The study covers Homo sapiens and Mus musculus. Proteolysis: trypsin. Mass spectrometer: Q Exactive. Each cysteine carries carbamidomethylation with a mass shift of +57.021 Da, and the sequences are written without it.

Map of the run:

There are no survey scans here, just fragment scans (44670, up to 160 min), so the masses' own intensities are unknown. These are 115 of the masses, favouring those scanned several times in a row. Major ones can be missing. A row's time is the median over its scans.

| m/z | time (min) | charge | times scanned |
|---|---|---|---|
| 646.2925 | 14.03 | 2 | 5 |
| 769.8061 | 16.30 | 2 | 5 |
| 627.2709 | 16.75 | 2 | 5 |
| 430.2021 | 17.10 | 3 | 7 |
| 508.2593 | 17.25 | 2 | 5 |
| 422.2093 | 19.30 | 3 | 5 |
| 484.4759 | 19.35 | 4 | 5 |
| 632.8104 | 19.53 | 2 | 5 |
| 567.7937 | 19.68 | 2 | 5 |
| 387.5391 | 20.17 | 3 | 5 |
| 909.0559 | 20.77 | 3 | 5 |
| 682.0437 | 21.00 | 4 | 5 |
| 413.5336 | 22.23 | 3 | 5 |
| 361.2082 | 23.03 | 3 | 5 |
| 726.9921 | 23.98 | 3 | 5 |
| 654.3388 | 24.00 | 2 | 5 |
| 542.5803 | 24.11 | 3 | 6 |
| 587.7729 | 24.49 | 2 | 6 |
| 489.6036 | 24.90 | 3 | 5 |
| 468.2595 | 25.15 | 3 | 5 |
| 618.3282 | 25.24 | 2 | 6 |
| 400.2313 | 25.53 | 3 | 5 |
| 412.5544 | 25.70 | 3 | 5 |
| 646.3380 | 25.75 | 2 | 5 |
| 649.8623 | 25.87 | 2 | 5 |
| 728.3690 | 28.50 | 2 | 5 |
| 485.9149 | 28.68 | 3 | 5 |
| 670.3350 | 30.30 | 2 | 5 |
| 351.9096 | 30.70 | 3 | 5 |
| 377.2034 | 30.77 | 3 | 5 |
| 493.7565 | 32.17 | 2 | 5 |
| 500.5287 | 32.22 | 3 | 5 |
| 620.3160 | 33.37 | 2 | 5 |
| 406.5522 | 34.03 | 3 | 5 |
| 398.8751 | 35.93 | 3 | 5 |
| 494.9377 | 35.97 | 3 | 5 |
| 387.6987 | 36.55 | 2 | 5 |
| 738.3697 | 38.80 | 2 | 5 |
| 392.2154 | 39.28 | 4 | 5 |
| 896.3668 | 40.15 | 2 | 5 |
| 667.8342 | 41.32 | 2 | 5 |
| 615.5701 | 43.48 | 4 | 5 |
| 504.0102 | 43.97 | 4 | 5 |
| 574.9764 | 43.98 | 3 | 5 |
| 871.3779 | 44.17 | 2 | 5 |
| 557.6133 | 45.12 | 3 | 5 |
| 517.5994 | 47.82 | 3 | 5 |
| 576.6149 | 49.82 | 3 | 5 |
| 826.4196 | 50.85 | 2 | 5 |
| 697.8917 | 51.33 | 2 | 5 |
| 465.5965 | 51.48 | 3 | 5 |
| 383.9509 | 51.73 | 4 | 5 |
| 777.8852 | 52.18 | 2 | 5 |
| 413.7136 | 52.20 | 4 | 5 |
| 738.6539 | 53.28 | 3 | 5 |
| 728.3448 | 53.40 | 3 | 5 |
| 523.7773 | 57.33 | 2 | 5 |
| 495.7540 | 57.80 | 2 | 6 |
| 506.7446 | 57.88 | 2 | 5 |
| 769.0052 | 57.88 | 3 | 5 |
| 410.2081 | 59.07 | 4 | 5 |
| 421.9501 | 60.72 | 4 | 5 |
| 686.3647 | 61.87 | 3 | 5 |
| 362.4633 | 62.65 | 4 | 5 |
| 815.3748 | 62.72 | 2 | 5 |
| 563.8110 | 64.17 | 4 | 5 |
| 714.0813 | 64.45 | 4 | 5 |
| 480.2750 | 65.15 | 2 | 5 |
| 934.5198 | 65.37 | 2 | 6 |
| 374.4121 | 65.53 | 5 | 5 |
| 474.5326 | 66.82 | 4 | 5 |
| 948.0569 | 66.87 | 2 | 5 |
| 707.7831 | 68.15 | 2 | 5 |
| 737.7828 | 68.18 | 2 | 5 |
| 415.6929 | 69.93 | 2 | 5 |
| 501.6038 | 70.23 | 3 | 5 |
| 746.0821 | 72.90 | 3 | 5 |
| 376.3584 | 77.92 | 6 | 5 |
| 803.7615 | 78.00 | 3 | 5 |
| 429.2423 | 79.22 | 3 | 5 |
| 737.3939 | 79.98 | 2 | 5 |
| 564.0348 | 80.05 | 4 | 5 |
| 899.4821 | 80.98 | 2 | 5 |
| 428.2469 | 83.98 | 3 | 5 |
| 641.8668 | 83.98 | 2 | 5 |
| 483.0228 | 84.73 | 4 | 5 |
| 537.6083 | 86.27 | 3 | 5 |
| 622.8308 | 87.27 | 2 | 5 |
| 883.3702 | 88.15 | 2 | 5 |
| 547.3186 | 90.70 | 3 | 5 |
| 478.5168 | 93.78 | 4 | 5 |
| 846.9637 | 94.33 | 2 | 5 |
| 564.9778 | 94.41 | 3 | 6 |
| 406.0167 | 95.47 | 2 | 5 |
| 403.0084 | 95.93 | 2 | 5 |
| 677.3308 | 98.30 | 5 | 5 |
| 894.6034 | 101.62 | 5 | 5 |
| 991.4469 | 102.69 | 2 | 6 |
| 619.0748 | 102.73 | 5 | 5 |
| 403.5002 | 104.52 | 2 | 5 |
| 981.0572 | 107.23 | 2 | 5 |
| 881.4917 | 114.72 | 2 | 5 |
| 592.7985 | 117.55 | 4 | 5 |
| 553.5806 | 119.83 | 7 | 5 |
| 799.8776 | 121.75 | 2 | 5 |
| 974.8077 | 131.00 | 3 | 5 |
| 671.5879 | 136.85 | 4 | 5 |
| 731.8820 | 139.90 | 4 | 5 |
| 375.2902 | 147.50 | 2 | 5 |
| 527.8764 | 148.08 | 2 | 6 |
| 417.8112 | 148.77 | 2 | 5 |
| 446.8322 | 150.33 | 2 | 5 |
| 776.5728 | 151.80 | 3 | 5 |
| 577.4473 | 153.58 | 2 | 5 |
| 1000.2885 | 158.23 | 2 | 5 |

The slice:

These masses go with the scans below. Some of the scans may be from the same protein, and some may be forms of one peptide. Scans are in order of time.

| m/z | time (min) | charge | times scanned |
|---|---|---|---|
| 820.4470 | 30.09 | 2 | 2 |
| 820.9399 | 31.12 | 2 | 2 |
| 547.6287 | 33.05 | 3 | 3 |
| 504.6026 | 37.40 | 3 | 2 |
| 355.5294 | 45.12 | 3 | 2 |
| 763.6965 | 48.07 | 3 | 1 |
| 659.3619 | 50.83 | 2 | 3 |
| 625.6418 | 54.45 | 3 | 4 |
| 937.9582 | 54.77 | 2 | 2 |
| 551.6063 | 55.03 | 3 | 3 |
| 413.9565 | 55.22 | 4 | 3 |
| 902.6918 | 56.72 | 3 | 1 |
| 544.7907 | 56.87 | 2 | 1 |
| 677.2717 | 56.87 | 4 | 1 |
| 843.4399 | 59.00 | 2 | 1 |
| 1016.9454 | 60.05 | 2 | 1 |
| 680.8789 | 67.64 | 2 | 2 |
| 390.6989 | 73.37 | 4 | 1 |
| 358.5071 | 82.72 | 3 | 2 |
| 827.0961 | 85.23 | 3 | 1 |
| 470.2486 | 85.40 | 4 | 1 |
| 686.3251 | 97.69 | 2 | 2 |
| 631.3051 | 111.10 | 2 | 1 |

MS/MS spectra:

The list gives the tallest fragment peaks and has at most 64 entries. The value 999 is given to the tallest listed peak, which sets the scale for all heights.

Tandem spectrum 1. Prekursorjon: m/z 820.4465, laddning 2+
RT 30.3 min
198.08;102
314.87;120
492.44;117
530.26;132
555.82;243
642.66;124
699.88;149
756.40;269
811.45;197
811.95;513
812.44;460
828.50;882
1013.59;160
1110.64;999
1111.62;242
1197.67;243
Fragment ions: [(828.50, "y7"), (1013.59, "y9 +GQ"), (1110.64, "y10 +P"), (555.82, "y10 2+"), (1197.67, "y11 +S"), (699.88, "y13 2+ +SN"), (530.26, "b6")]
What it could be:
#1 LGASNSPGQPNSVKRK [strong, 90%]

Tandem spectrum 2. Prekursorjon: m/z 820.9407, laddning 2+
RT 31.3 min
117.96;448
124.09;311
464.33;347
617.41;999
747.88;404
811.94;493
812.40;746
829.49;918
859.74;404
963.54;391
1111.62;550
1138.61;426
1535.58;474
Fragment ions: [(617.41, "y5"), (829.49, "y7 +PN[Deamidated]"), (1111.62, "y10 +PGQ"), (811.94, "parent-H2O 2+")]
What it could be:
#1 LGASNSPGQPN[Deamidated]SVKRK [strong, 90%]

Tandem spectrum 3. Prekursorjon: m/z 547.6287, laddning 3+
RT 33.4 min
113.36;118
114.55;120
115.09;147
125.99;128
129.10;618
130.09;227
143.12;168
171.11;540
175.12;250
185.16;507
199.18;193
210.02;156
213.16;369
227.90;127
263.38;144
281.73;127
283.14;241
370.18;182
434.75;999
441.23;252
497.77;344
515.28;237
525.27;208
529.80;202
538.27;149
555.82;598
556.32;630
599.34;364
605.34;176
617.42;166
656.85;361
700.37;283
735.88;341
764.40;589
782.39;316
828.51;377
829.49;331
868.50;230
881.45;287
Against scan 1, the neutral mass is about 0.99 Da heavier. Shared peaks include scan 1's y7 and y10 2+. Shifted by that mass, divided by the ion's charge: scan 1's y13 2+ to 700.37.
Fragment ions: [(828.51, "y7"), (555.82, "y10 2+ +PGQ"), (599.34, "y11 2+ +S"), (656.85, "y12 2+ +N[Deamidated]"), (700.37, "y13 2+ +S"), (735.88, "y14 2+ +A"), (764.40, "y15 2+ +G"), (171.11, "b2 +LG"), (129.10, "y1-H2O"), (130.09, "y1-NH3"), (143.12, "a2"), (283.14, "internal-PGQ")]
What it could be:
#1 LGASN[Deamidated]SPGQPNSVKRK [very strong, 98%]

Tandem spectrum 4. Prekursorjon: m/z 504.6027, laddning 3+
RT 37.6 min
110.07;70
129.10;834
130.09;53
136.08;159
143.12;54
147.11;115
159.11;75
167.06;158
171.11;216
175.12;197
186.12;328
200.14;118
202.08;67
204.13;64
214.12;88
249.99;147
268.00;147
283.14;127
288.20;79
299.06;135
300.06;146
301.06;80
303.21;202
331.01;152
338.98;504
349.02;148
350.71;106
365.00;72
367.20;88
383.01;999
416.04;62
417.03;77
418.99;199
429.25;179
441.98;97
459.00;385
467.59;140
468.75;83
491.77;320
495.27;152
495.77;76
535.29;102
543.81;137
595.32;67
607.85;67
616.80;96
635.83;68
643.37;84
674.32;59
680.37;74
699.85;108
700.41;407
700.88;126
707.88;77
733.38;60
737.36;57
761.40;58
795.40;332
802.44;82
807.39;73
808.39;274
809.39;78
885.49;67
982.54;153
Against scan 1, this peptide measures about 128.09 Da lighter. Moved by the same mass, divided by the ion's charge: that scan's y7 to 700.41 (y6 here), y9 to 885.49 (y8 here), y10 to 982.54 (y9 here), y10 2+ to 491.77 (y9 2+ here), y13 2+ to 635.83 (y12 2+ here).
Fragment ions: [(175.12, "y1 +R"), (303.21, "y2 +K"), (700.41, "y6"), (350.71, "y6 2+"), (885.49, "y8 +GQ"), (982.54, "y9 +P"), (491.77, "y9 2+"), (535.29, "y10 2+ +S"), (635.83, "y12 2+ +SN"), (699.85, "y14 2+ +GA"), (171.11, "b2 +LG"), (143.12, "a2")]
What it could be:
#1 LGASNSPGQPNSVKR [very strong, 99%]

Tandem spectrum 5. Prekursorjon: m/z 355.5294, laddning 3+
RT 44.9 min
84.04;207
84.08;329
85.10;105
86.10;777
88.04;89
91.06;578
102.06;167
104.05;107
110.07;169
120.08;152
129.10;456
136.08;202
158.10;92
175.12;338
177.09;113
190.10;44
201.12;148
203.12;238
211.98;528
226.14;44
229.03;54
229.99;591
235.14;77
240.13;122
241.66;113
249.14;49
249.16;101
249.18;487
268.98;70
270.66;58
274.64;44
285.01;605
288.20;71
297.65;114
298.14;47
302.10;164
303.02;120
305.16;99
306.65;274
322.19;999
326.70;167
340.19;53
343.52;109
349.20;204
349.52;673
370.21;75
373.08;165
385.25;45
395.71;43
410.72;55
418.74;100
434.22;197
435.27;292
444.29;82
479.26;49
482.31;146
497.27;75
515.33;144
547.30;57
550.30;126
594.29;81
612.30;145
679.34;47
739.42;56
Fragment ions: [(175.12, "y1 +R"), (322.19, "y2 +F"), (435.27, "y3 +I"), (550.30, "y4 +D"), (679.34, "y5 +E"), (305.16, "y2-NH3"), (395.71, "y6-NH3 2+"), (240.13, "b2-H2O"), (497.27, "b4-H2O"), (249.14, "b4-H2O 2+"), (612.30, "b5-H2O"), (306.65, "b5-H2O 2+"), (102.06, "a1"), (349.52, "parent-H2O 3+"), (84.04, "imm(E-H2O)"), (84.08, "imm(K-NH3)"), (86.10, "imm(L/I)"), (88.04, "imm(D)"), (120.08, "imm(F)")]
What it could be:
#1 EKKEDIFR [very strong, 99%]

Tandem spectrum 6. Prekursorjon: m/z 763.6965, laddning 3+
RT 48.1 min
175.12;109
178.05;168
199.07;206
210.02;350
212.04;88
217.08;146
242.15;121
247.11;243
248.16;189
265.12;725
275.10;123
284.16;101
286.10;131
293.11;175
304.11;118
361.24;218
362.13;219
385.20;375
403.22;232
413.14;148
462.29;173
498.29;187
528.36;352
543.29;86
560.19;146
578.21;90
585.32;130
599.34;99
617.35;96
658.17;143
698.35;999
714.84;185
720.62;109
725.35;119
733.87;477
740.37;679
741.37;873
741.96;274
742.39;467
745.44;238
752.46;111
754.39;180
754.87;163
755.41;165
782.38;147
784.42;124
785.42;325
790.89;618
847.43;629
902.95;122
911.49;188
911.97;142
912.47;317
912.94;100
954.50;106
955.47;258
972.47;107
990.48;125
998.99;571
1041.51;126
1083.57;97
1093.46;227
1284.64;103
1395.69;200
Fragment ions: [(528.36, "y4"), (752.46, "y6 +SH"), (954.50, "y8 +SD"), (1083.57, "y9 +E"), (1395.69, "y12 +PSQ"), (698.35, "y12 2+"), (733.87, "y13 2+ +A"), (790.89, "y14 2+ +N"), (847.43, "y15 2+ +L"), (911.97, "y16 2+ +E"), (955.47, "y17 2+ +S"), (998.99, "y18 2+ +S"), (293.11, "b2 +EY"), (725.35, "y13-NH3 2+"), (782.38, "y14-NH3 2+"), (902.95, "y16-H2O 2+"), (990.48, "y18-NH3 2+"), (275.10, "b2-H2O"), (362.13, "b3-H2O"), (578.21, "b5-H2O"), (265.12, "a2"), (199.07, "internal-SE-H2O"), (217.08, "internal-SE"), (286.10, "internal-SSE-H2O"), (304.11, "internal-SSE")]
What it could be:
#1 EYSSELNAPSQESDSHPRKK [very strong, 99%]

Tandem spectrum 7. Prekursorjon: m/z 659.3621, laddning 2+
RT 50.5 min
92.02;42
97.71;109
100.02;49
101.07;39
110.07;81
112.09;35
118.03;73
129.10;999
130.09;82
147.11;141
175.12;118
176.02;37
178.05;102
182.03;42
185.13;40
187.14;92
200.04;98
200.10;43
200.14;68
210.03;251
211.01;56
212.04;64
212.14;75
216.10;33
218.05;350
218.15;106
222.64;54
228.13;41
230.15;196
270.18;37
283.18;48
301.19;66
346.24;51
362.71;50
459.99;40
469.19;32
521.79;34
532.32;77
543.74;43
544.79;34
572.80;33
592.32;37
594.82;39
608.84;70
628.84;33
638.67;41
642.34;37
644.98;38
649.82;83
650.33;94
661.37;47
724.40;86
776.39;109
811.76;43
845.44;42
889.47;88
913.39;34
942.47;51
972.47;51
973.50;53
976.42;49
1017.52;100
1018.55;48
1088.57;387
Fragment ions: [(147.11, "y1 +K"), (218.15, "y2 +A"), (346.24, "y3 +K"), (532.32, "y4 +W"), (661.37, "y5 +E"), (776.39, "y6 +D"), (889.47, "y7 +L"), (1017.52, "y8 +Q"), (1088.57, "y9 +A"), (544.79, "y9 2+"), (608.84, "y10 2+ +K"), (230.15, "b2 +TK"), (301.19, "b3 +A"), (972.47, "b8"), (129.10, "y1-H2O"), (130.09, "y1-NH3"), (200.14, "y2-H2O"), (212.14, "b2-H2O"), (283.18, "b3-H2O"), (101.07, "imm(Q)")]
What it could be:
#1 TKAQLDEWKAK [very strong, 99%]

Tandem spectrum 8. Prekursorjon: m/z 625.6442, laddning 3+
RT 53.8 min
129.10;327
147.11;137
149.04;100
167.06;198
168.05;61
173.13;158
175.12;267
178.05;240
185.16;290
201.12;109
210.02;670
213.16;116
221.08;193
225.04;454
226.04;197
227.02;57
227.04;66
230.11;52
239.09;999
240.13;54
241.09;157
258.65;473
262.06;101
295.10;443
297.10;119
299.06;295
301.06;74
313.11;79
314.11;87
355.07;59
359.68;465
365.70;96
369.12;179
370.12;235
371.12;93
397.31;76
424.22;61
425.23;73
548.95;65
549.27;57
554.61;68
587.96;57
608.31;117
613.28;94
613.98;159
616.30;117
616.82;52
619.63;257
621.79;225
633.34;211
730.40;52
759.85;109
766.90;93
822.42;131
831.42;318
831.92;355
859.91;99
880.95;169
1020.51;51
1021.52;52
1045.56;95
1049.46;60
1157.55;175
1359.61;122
Fragment ions: [(175.12, "y1 +R"), (258.65, "y4 2+ +GQR"), (359.68, "y6 2+ +SD"), (621.79, "y11 2+"), (759.85, "y13 2+ +FE"), (201.12, "b2 +LS"), (633.34, "b5 +RFE"), (365.70, "b6 2+ +P"), (1157.55, "b10"), (1359.61, "b12 +SD"), (613.28, "y11-NH3 2+"), (616.30, "b5-NH3"), (173.13, "a2"), (619.63, "parent-H2O 3+")]
What it could be:
#1 LSRFEPPQSDSDGQRR [strong, 90%]

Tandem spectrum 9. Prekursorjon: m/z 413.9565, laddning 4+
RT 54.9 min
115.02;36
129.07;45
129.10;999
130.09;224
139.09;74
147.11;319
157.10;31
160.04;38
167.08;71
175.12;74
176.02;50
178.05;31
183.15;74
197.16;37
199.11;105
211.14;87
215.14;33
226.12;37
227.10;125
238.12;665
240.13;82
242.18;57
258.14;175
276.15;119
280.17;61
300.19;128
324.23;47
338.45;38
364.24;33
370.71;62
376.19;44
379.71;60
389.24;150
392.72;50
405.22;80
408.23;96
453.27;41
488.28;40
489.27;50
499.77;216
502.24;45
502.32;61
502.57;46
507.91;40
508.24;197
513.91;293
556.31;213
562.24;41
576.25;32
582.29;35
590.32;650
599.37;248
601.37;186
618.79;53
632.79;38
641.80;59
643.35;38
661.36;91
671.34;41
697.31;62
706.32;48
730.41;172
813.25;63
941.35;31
Fragment ions: [(147.11, "y1 +K"), (389.24, "y3 +EL"), (502.32, "y4 +I"), (129.10, "y1-H2O"), (130.09, "y1-NH3"), (242.18, "y2-H2O"), (379.71, "y6-NH3 2+")]
What it could be:
#1 QVDIM[Oxidation]QM[Oxidation]CIIELK [moderate, 65%]

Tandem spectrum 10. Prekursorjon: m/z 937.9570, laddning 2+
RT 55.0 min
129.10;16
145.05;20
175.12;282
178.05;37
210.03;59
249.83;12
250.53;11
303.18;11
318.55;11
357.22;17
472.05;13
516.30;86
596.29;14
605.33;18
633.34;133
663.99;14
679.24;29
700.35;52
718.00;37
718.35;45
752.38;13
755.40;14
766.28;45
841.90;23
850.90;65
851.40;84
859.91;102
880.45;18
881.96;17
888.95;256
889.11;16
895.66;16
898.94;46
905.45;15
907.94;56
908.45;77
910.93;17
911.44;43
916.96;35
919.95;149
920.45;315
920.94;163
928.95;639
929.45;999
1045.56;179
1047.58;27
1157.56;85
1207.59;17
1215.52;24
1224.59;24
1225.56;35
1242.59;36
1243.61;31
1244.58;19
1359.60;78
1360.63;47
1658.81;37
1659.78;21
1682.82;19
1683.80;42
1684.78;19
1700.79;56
Same neutral mass as scan 8, at another charge. Shared peaks include scan 8's b5, b10, b12 and y1.
Fragment ions: [(175.12, "y1 +R"), (516.30, "y4 +GQR"), (718.35, "y6 +SD"), (1242.59, "y11"), (357.22, "b3 +LSR"), (633.34, "b5 +FE"), (1157.56, "b10"), (1244.58, "b11 +S"), (1359.60, "b12 +D"), (1700.79, "b15 +GQR"), (850.90, "b15 2+"), (700.35, "y6-H2O"), (1225.56, "y11-NH3"), (841.90, "b15-H2O 2+"), (928.95, "parent-H2O 2+"), (929.45, "parent-NH3 2+"), (851.40, "b15 2+ isotope")]
What it could be:
#1 LSRFEPPQSDSDGQRR [strong, 90%]

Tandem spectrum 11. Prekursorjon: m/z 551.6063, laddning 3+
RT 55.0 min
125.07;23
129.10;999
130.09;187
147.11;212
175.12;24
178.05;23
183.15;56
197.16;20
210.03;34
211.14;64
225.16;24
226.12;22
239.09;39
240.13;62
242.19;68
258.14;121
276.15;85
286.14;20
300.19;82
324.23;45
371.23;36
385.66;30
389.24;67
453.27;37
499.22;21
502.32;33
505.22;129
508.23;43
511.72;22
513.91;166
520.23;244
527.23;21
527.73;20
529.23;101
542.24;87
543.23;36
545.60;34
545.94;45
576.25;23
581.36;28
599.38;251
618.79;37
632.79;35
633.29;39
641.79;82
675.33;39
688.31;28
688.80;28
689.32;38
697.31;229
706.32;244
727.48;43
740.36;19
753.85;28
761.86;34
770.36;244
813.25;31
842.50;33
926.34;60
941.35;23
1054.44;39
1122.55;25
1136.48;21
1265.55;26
Fragment ions: [(147.11, "y1 +K"), (389.24, "y3 +EL"), (502.32, "y4 +I"), (129.10, "y1-H2O"), (130.09, "y1-NH3"), (242.19, "y2-H2O"), (371.23, "y3-H2O"), (545.60, "parent-H2O 3+"), (545.94, "parent-NH3 3+")]
What it could be:
#1 QVDIM[Oxidation]QM[Oxidation]CIIELK [moderate, 80%]

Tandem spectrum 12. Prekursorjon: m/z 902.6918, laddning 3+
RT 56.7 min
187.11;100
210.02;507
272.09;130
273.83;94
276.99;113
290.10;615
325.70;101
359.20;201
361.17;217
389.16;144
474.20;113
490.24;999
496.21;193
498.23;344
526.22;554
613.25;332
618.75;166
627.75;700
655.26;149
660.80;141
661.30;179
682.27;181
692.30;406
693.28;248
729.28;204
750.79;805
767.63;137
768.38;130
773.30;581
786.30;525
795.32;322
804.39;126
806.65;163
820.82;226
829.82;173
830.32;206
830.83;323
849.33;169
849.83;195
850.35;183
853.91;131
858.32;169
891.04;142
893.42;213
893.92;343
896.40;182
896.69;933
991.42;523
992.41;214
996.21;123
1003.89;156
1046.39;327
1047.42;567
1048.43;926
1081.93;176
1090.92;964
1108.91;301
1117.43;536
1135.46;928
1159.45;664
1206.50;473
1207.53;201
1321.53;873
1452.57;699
Fragment ions: [(359.20, "y3 +PSR"), (490.24, "y4 +M"), (692.30, "y6 +SD"), (991.42, "y9 +PSD"), (496.21, "y9 2+"), (1048.43, "y10 +G"), (1135.46, "y11 +S"), (1206.50, "y12 +A"), (1321.53, "y13 +D"), (1452.57, "y14 +M"), (795.32, "y15 2+ +H"), (830.83, "y16 2+ +A"), (1003.89, "y20 2+"), (1047.42, "y21 2+ +S"), (1090.92, "y22 2+ +S"), (1159.45, "y23 2+ +H"), (290.10, "b3 +SSD"), (389.16, "b4 +V"), (526.22, "b5 +H"), (613.25, "b6 +S"), (1046.39, "b11"), (1117.43, "b12 +A"), (627.75, "b13 2+ +H"), (693.28, "b14 2+ +M"), (750.79, "b15 2+ +D"), (786.30, "b16 2+ +A"), (829.82, "b17 2+ +S"), (858.32, "b18 2+ +G"), (1108.91, "b23 2+"), (1081.93, "y22-H2O 2+"), (272.09, "b3-H2O"), (682.27, "b7-H2O"), (618.75, "b13-H2O 2+"), (820.82, "b17-H2O 2+"), (849.33, "b18-H2O 2+"), (361.17, "a4"), (498.23, "a5"), (896.69, "parent-H2O 3+"), (830.32, "b17 2+ isotope"), (849.83, "b18-H2O 2+ isotope")]
What it could be:
#1 SSDVHSSGSSDAHMDASGPSDSDMPSR [very strong, 99%]

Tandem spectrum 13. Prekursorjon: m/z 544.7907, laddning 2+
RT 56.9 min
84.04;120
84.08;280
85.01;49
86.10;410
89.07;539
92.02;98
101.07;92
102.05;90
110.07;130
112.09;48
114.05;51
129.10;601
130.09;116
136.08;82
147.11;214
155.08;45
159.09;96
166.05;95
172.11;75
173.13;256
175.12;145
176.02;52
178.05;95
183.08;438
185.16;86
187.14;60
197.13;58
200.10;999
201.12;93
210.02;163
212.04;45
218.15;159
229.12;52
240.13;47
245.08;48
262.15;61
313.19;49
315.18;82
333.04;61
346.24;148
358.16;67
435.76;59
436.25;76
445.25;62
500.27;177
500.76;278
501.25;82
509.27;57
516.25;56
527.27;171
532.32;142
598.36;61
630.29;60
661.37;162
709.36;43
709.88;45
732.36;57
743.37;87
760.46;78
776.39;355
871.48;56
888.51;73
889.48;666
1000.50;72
Compared with scan 7, this peptide measures about 229.14 Da lighter. Recurring here: that scan's y1, y2, y3, y4, y5, y6 and y7.
Fragment ions: [(147.11, "y1 +K"), (218.15, "y2 +A"), (346.24, "y3 +K"), (532.32, "y4 +W"), (661.37, "y5 +E"), (776.39, "y6 +D"), (889.48, "y7 +L"), (445.25, "y7 2+"), (509.27, "y8 2+ +Q"), (200.10, "b2 +AQ"), (313.19, "b3 +L"), (129.10, "y1-H2O"), (130.09, "y1-NH3"), (201.12, "y2-NH3"), (1000.50, "y8-NH3"), (500.27, "y8-H2O 2+"), (500.76, "y8-NH3 2+"), (183.08, "b2-NH3"), (172.11, "a2"), (229.12, "internal-LD"), (245.08, "internal-DE"), (315.18, "internal-WK"), (358.16, "internal-LDE"), (84.04, "imm(E-H2O)"), (84.08, "imm(K-NH3)"), (86.10, "imm(L/I)"), (101.07, "imm(Q)"), (102.05, "imm(E)"), (159.09, "imm(W)")]
What it could be:
#1 AQLDEWKAK [very strong, 99%]

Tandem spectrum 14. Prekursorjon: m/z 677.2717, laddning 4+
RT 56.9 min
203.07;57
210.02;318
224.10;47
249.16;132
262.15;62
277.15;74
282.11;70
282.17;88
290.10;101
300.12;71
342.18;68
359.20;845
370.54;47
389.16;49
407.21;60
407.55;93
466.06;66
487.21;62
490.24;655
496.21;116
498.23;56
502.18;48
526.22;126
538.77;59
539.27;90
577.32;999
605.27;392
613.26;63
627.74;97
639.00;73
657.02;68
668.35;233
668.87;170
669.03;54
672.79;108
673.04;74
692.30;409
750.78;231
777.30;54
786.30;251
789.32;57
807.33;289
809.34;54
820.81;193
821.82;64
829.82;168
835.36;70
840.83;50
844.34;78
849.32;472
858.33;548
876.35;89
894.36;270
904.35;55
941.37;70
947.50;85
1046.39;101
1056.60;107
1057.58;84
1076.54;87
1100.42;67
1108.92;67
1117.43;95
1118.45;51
The same neutral mass as scan 12, in a different charge state and at about the same time. Shared peaks include that scan's b16 2+, b17 2+, b18 2+, b23 2+, y3, y4, y6 and y9 2+.
Fragment ions: [(262.15, "y2 +SR"), (359.20, "y3 +P"), (490.24, "y4 +M"), (605.27, "y5 +D"), (692.30, "y6 +S"), (807.33, "y7 +D"), (894.36, "y8 +S"), (496.21, "y9 2+ +P"), (290.10, "b3 +SSD"), (389.16, "b4 +V"), (526.22, "b5 +H"), (613.26, "b6 +S"), (844.34, "b9 +SGS"), (1046.39, "b11 +SD"), (1117.43, "b12 +A"), (627.74, "b13 2+ +H"), (750.78, "b15 2+ +MD"), (786.30, "b16 2+ +A"), (829.82, "b17 2+ +S"), (858.33, "b18 2+ +G"), (1108.92, "b23 2+"), (342.18, "y3-NH3"), (789.32, "y7-H2O"), (876.35, "y8-H2O"), (487.21, "y9-H2O 2+"), (1118.45, "y11-NH3"), (821.82, "y16-H2O 2+"), (777.30, "b16-H2O 2+"), (820.81, "b17-H2O 2+"), (849.32, "b18-H2O 2+"), (941.37, "b20-H2O 2+"), (498.23, "a5"), (203.07, "internal-SD"), (282.11, "internal-PSD-H2O"), (300.12, "internal-PSD"), (502.18, "internal-PSDSD")]
What it could be:
#1 SSDVHSSGSSDAHMDASGPSDSDMPSR [very strong, 99%]

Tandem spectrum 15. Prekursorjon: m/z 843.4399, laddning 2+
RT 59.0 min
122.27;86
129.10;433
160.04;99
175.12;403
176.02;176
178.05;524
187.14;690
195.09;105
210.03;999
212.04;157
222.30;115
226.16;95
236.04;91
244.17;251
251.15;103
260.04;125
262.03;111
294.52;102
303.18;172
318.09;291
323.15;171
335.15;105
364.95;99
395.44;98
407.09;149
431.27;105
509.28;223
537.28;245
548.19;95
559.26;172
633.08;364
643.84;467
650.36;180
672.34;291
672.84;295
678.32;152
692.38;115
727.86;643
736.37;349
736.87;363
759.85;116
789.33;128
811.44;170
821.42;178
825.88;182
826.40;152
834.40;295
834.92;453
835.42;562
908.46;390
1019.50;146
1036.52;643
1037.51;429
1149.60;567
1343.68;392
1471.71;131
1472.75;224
Fragment ions: [(175.12, "y1 +R"), (303.18, "y2 +Q"), (431.27, "y3 +K"), (692.38, "y5 +NF"), (821.42, "y6 +E"), (908.46, "y7 +S"), (1036.52, "y8 +Q"), (1149.60, "y9 +L"), (643.84, "y10 2+ +H"), (1343.68, "y11 +G"), (672.34, "y11 2+"), (736.37, "y12 2+ +Q"), (537.28, "b5"), (650.36, "b6 +L"), (1019.50, "y8-NH3"), (727.86, "y12-NH3 2+"), (187.14, "a2"), (509.28, "a5"), (834.92, "parent-NH3 2+"), (195.09, "internal-GH"), (251.15, "internal-HL"), (323.15, "internal-QGH"), (672.84, "y11 2+ isotope"), (736.87, "y12 2+ isotope"), (835.42, "parent-NH3 2+ isotope")]
What it could be:
#1 TIQGHLQSENFKQR [very strong, 99%]

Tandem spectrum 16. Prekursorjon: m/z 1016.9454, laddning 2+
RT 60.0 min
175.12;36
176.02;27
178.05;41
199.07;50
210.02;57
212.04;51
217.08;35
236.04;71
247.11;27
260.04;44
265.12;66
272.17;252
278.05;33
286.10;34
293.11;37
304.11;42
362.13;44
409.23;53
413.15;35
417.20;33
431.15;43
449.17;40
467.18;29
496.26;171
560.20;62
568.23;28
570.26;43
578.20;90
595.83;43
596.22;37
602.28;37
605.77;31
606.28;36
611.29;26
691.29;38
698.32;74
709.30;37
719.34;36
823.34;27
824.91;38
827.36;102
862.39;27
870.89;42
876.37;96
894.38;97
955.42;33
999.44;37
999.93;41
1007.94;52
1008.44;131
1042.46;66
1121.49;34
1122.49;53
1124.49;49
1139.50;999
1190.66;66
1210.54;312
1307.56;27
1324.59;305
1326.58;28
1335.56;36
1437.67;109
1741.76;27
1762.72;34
Relative to scan 6, this peptide measures about 256.19 Da lighter. The peaks in common include scan 6's b2. Shifted by that mass: scan 6's y4 to 272.17 (y2 here), y6 to 496.26 (y4 here), y8 to 698.32 (y6 here), y9 to 827.36 (y7 here), y12 to 1139.50 (y10 here).
Fragment ions: [(175.12, "y1 +R"), (272.17, "y2 +P"), (409.23, "y3 +H"), (496.26, "y4 +S"), (611.29, "y5 +D"), (698.32, "y6 +S"), (827.36, "y7 +E"), (955.42, "y8 +Q"), (1042.46, "y9 +S"), (1139.50, "y10 +P"), (570.26, "y10 2+"), (1210.54, "y11 +A"), (605.77, "y11 2+"), (1324.59, "y12 +N"), (1437.67, "y13 +L"), (719.34, "y13 2+"), (870.89, "y16 2+ +SSE"), (293.11, "b2 +EY"), (467.18, "b4 +SS"), (596.22, "b5 +E"), (709.30, "b6 +L"), (823.34, "b7 +N"), (894.38, "b8 +A"), (1335.56, "b12"), (1121.49, "y10-H2O"), (1122.49, "y10-NH3"), (1307.56, "y12-NH3"), (362.13, "b3-H2O"), (449.17, "b4-H2O"), (578.20, "b5-H2O"), (691.29, "b6-H2O"), (876.37, "b8-H2O"), (265.12, "a2"), (1007.94, "parent-H2O 2+"), (1008.44, "parent-NH3 2+"), (199.07, "internal-SE-H2O"), (217.08, "internal-SE"), (286.10, "internal-SSE-H2O"), (304.11, "internal-SSE"), (417.20, "internal-SSEL"), (606.28, "y11 2+ isotope")]
What it could be:
#1 EYSSELNAPSQESDSHPR [very strong, 99%]

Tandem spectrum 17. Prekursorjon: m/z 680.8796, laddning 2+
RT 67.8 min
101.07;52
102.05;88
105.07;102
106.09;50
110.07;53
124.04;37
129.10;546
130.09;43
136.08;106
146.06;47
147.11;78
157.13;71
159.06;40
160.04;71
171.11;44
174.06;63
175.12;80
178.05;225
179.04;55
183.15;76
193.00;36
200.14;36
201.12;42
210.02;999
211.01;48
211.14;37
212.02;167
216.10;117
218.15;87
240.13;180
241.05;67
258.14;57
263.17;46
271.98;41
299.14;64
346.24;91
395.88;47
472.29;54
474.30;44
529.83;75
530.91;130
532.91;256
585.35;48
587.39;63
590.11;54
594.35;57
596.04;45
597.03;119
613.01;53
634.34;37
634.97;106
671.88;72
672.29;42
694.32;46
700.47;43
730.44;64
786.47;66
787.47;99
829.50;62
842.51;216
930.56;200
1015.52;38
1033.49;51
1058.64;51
Fragment ions: [(147.11, "y1 +K"), (218.15, "y2 +A"), (346.24, "y3 +K"), (474.30, "y4 +Q"), (587.39, "y5 +I"), (700.47, "y6 +L"), (829.50, "y7 +E"), (930.56, "y8 +T"), (1058.64, "y9 +K"), (529.83, "y9 2+"), (594.35, "y10 2+ +E"), (174.06, "b1 +[Acetyl]-M"), (1015.52, "b8"), (129.10, "y1-H2O"), (130.09, "y1-NH3"), (200.14, "y2-H2O"), (201.12, "y2-NH3"), (585.35, "y10-H2O 2+"), (146.06, "a1"), (101.07, "imm(Q)"), (102.05, "imm(E)")]
What it could be:
#1 [Acetyl]-MEKTELIQKAK [very strong, 99%]

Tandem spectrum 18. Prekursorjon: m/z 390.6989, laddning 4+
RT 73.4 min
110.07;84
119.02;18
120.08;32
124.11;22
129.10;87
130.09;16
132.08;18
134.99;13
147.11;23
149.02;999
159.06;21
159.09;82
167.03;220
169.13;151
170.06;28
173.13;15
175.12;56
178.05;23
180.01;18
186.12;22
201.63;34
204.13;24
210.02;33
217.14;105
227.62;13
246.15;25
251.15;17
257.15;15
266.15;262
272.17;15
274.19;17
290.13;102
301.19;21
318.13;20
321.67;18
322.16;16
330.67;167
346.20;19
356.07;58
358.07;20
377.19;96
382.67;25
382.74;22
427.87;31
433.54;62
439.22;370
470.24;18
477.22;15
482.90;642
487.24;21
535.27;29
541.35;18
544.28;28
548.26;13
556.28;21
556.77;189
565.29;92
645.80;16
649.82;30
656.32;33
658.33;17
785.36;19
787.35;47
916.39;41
Fragment ions: [(175.12, "y1 +R"), (246.15, "y2 +A"), (201.63, "y3 2+ +R"), (266.15, "y4 2+ +E"), (330.67, "y5 2+ +E"), (565.29, "y9 2+"), (377.19, "y9 3+"), (658.33, "y10 2+ +W"), (439.22, "y10 3+"), (482.90, "y11 3+ +M"), (257.15, "y4-H2O 2+"), (321.67, "y5-H2O 2+"), (556.28, "y9-H2O 2+"), (556.77, "y9-NH3 2+"), (649.82, "y10-NH3 2+"), (217.14, "a2"), (290.13, "internal-MW-CO"), (318.13, "internal-MW"), (470.24, "internal-PRTD"), (159.09, "imm(W)")]
What it could be:
#1 IMWPRTDEERAR [very strong, 99%]

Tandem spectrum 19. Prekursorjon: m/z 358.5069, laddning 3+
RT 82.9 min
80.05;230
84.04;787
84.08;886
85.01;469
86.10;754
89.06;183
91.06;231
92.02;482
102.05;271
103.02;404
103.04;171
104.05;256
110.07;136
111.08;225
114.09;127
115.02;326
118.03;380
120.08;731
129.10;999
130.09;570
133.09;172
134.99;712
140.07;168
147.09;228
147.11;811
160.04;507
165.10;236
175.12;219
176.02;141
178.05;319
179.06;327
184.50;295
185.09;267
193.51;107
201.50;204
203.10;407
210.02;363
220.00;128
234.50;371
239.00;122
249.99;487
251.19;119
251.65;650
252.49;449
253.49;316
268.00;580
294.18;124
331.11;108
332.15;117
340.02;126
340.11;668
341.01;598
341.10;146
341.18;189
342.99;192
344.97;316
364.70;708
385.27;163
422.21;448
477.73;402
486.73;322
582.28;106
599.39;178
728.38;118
Fragment ions: [(147.11, "y1 +K"), (294.18, "y2 +F"), (728.38, "y5 +FRM"), (364.70, "y5 2+"), (422.21, "y6 2+ +D"), (486.73, "y7 2+ +E"), (129.10, "y1-H2O"), (130.09, "y1-NH3"), (477.73, "y7-H2O 2+"), (203.10, "a2"), (582.28, "internal-FRMF"), (84.04, "imm(E-H2O)"), (84.08, "imm(K-NH3)"), (102.05, "imm(E)"), (104.05, "imm(M)"), (120.08, "imm(F)")]
What it could be:
#1 TEDFRMFK [very strong, 99%]

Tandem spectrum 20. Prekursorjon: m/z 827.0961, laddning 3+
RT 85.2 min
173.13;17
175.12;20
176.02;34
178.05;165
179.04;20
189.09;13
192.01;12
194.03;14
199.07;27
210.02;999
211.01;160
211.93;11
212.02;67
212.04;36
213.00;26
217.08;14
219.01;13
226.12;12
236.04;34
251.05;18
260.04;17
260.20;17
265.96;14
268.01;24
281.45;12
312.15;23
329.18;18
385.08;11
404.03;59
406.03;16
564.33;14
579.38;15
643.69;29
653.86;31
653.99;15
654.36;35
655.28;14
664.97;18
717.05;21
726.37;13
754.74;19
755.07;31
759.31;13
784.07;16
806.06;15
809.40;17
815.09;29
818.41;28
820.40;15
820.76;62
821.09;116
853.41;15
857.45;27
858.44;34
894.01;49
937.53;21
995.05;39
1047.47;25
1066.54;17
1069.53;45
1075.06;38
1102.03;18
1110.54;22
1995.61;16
Fragment ions: [(260.20, "y2 +LK"), (894.01, "y15 2+"), (937.53, "y16 2+ +S"), (995.05, "y17 2+ +D"), (1075.06, "y18 2+ +C"), (717.05, "y18 3+"), (754.74, "y19 3+ +L"), (217.08, "b2 +ES"), (1066.54, "y18-NH3 2+"), (199.07, "b2-H2O"), (312.15, "b3-H2O"), (189.09, "a2"), (820.76, "parent-H2O 3+"), (821.09, "parent-NH3 3+"), (755.07, "y19 3+ isotope")]
What it could be:
#1 ESLCDSPHQNLSRPLLENKLK at M+1 [strong, 90%]

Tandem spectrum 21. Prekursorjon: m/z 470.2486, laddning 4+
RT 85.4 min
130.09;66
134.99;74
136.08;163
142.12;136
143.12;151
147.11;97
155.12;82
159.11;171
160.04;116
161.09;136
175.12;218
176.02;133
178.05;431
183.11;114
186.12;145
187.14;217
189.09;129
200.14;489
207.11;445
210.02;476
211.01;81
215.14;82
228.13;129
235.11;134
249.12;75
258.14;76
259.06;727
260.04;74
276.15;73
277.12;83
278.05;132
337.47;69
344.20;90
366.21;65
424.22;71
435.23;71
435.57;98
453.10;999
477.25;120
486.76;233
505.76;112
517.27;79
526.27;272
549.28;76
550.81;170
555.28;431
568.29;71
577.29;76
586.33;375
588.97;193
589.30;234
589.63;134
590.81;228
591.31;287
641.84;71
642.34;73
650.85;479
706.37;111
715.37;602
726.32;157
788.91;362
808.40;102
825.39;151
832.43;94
Fragment ions: [(175.12, "y1 +R"), (344.20, "y5 2+"), (486.76, "y8 2+ +GLD"), (550.81, "y9 2+ +K"), (586.33, "y10 2+ +A"), (650.85, "y11 2+ +E"), (715.37, "y12 2+ +E"), (477.25, "y12 3+"), (788.91, "y13 2+ +F"), (526.27, "y13 3+"), (832.43, "y14 2+ +S"), (555.28, "y14 3+"), (588.97, "y15 3+ +T"), (215.14, "b2 +IT"), (641.84, "y11-H2O 2+"), (642.34, "y11-NH3 2+"), (706.37, "y12-H2O 2+"), (187.14, "a2"), (589.30, "y15 3+ isotope")]
What it could be:
#1 ITSFEEAKGLDRINER [very strong, 99%]

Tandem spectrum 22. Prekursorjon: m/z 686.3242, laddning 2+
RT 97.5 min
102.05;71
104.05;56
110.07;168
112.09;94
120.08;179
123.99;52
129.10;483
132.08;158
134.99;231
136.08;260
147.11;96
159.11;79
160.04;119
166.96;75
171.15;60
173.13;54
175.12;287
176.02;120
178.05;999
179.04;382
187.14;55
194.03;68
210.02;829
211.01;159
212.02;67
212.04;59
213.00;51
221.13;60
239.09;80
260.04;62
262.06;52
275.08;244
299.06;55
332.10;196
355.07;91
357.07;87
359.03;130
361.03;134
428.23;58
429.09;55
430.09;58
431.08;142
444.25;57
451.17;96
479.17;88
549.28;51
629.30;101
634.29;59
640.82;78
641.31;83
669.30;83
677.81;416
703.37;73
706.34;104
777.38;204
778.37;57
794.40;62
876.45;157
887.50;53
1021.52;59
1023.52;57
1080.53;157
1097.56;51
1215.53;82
Fragment ions: [(175.12, "y1 +R"), (794.40, "y6"), (1097.56, "y9 +GFV"), (549.28, "y9 2+"), (629.30, "y10 2+ +C"), (275.08, "b2 +NC"), (332.10, "b3 +G"), (479.17, "b4 +F"), (428.23, "y3-NH3"), (706.34, "y5-NH3"), (777.38, "y6-NH3"), (876.45, "y7-NH3"), (1023.52, "y8-NH3"), (1080.53, "y9-NH3"), (451.17, "a4"), (677.81, "parent-NH3 2+"), (104.05, "imm(M)"), (112.09, "imm(R-NH3)"), (120.08, "imm(F)")]
What it could be:
#1 NCGFVAFMNRR [very strong, 99%]

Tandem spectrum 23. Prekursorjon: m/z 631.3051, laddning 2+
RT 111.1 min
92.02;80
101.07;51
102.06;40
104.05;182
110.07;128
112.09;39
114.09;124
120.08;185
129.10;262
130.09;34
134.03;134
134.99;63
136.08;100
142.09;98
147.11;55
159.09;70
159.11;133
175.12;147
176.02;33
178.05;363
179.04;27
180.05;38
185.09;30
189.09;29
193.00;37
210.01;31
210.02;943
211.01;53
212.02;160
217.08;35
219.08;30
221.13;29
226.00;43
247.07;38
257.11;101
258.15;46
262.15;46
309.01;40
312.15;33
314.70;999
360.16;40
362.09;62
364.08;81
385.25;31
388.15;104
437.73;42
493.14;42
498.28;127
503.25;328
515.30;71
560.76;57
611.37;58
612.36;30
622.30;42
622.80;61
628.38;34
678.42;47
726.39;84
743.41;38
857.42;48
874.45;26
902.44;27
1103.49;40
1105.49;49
Fragment ions: [(175.12, "y1 +R"), (262.15, "y2 +S"), (515.30, "y4 +PR"), (628.38, "y5 +L"), (314.70, "y5 2+"), (743.41, "y6 +D"), (874.45, "y7 +M"), (437.73, "y7 2+"), (503.25, "y8 2+ +M"), (560.76, "y9 2+ +D"), (142.09, "b1 +[Acetyl]-V"), (257.11, "b2 +D"), (388.15, "b3 +M"), (498.28, "y4-NH3"), (611.37, "y5-NH3"), (726.39, "y6-NH3"), (857.42, "y7-NH3"), (1103.49, "y9-NH3"), (114.09, "a1"), (360.16, "a3"), (622.30, "parent-H2O 2+"), (219.08, "internal-DM-CO"), (247.07, "internal-DM"), (493.14, "internal-DMMD"), (104.05, "imm(M)"), (112.09, "imm(R-NH3)"), (622.80, "parent-H2O 2+ isotope")]
What it could be:
#1 [Acetyl]-VDMMDLPRSR [very strong, 99%]

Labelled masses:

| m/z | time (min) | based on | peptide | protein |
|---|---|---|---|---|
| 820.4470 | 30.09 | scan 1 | LGASNSPGQPNSVKRK | RBM25 |
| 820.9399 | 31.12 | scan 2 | LGASNSPGQPN[Deamidated]SVKRK | RBM25 |
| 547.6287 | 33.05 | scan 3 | LGASN[Deamidated]SPGQPNSVKRK | RBM25 |
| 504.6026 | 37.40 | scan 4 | LGASNSPGQPNSVKR | RBM25 |
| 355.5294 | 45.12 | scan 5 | EKKEDIFR | RBM25 |
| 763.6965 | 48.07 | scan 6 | EYSSELNAPSQESDSHPRKK | RBM25 |
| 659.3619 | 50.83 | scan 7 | TKAQLDEWKAK | RBM25 |
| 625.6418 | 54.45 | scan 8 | LSRFEPPQSDSDGQRR | U2SURP |
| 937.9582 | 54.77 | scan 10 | LSRFEPPQSDSDGQRR | U2SURP |
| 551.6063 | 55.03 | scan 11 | QVDIM[Oxidation]QM[Oxidation]CIIELK (uncertain) | Eef2k, if the peptide is right |
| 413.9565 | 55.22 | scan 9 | QVDIM[Oxidation]QM[Oxidation]CIIELK (uncertain) | Eef2k, if the peptide is right |
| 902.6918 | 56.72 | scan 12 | SSDVHSSGSSDAHMDASGPSDSDMPSR | U2SURP |
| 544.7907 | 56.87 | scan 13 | AQLDEWKAK | RBM25 |
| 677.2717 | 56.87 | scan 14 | SSDVHSSGSSDAHMDASGPSDSDMPSR | U2SURP |
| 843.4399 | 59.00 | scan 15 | TIQGHLQSENFKQR | U2SURP |
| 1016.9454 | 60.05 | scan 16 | EYSSELNAPSQESDSHPR | RBM25 |
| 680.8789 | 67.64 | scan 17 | [Acetyl]-MEKTELIQKAK | YWHAQ |
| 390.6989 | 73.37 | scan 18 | IMWPRTDEERAR | U2SURP |
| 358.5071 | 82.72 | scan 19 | TEDFRMFK | U2SURP |
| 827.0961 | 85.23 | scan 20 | ESLCDSPHQNLSRPLLENKLK at M+1 | U2SURP |
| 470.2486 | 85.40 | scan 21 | ITSFEEAKGLDRINER | PPP3CA |
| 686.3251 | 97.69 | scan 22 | NCGFVAFMNRR | U2SURP |
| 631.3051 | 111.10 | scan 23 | [Acetyl]-VDMMDLPRSR | RPA3 |

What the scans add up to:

- Scans 1, 2, 3, 4, 5, 6, 7, 13 and 16: 7 peptides of RNA-binding protein 25 (RBM25, P49756). These scans cover residues 165-175, 217-236, 239-246 and 672-687 of its 843 residues.
- Scans 8, 10, 12, 14, 15, 18, 19, 20 and 22: 7 peptides of U2 snRNP-associated SURP motif-containing protein (U2SURP, O15042). These scans cover residues 18-44, 62-82, 228-243, 305-316, 319-329, 491-498 and 636-649 of its 1029 residues.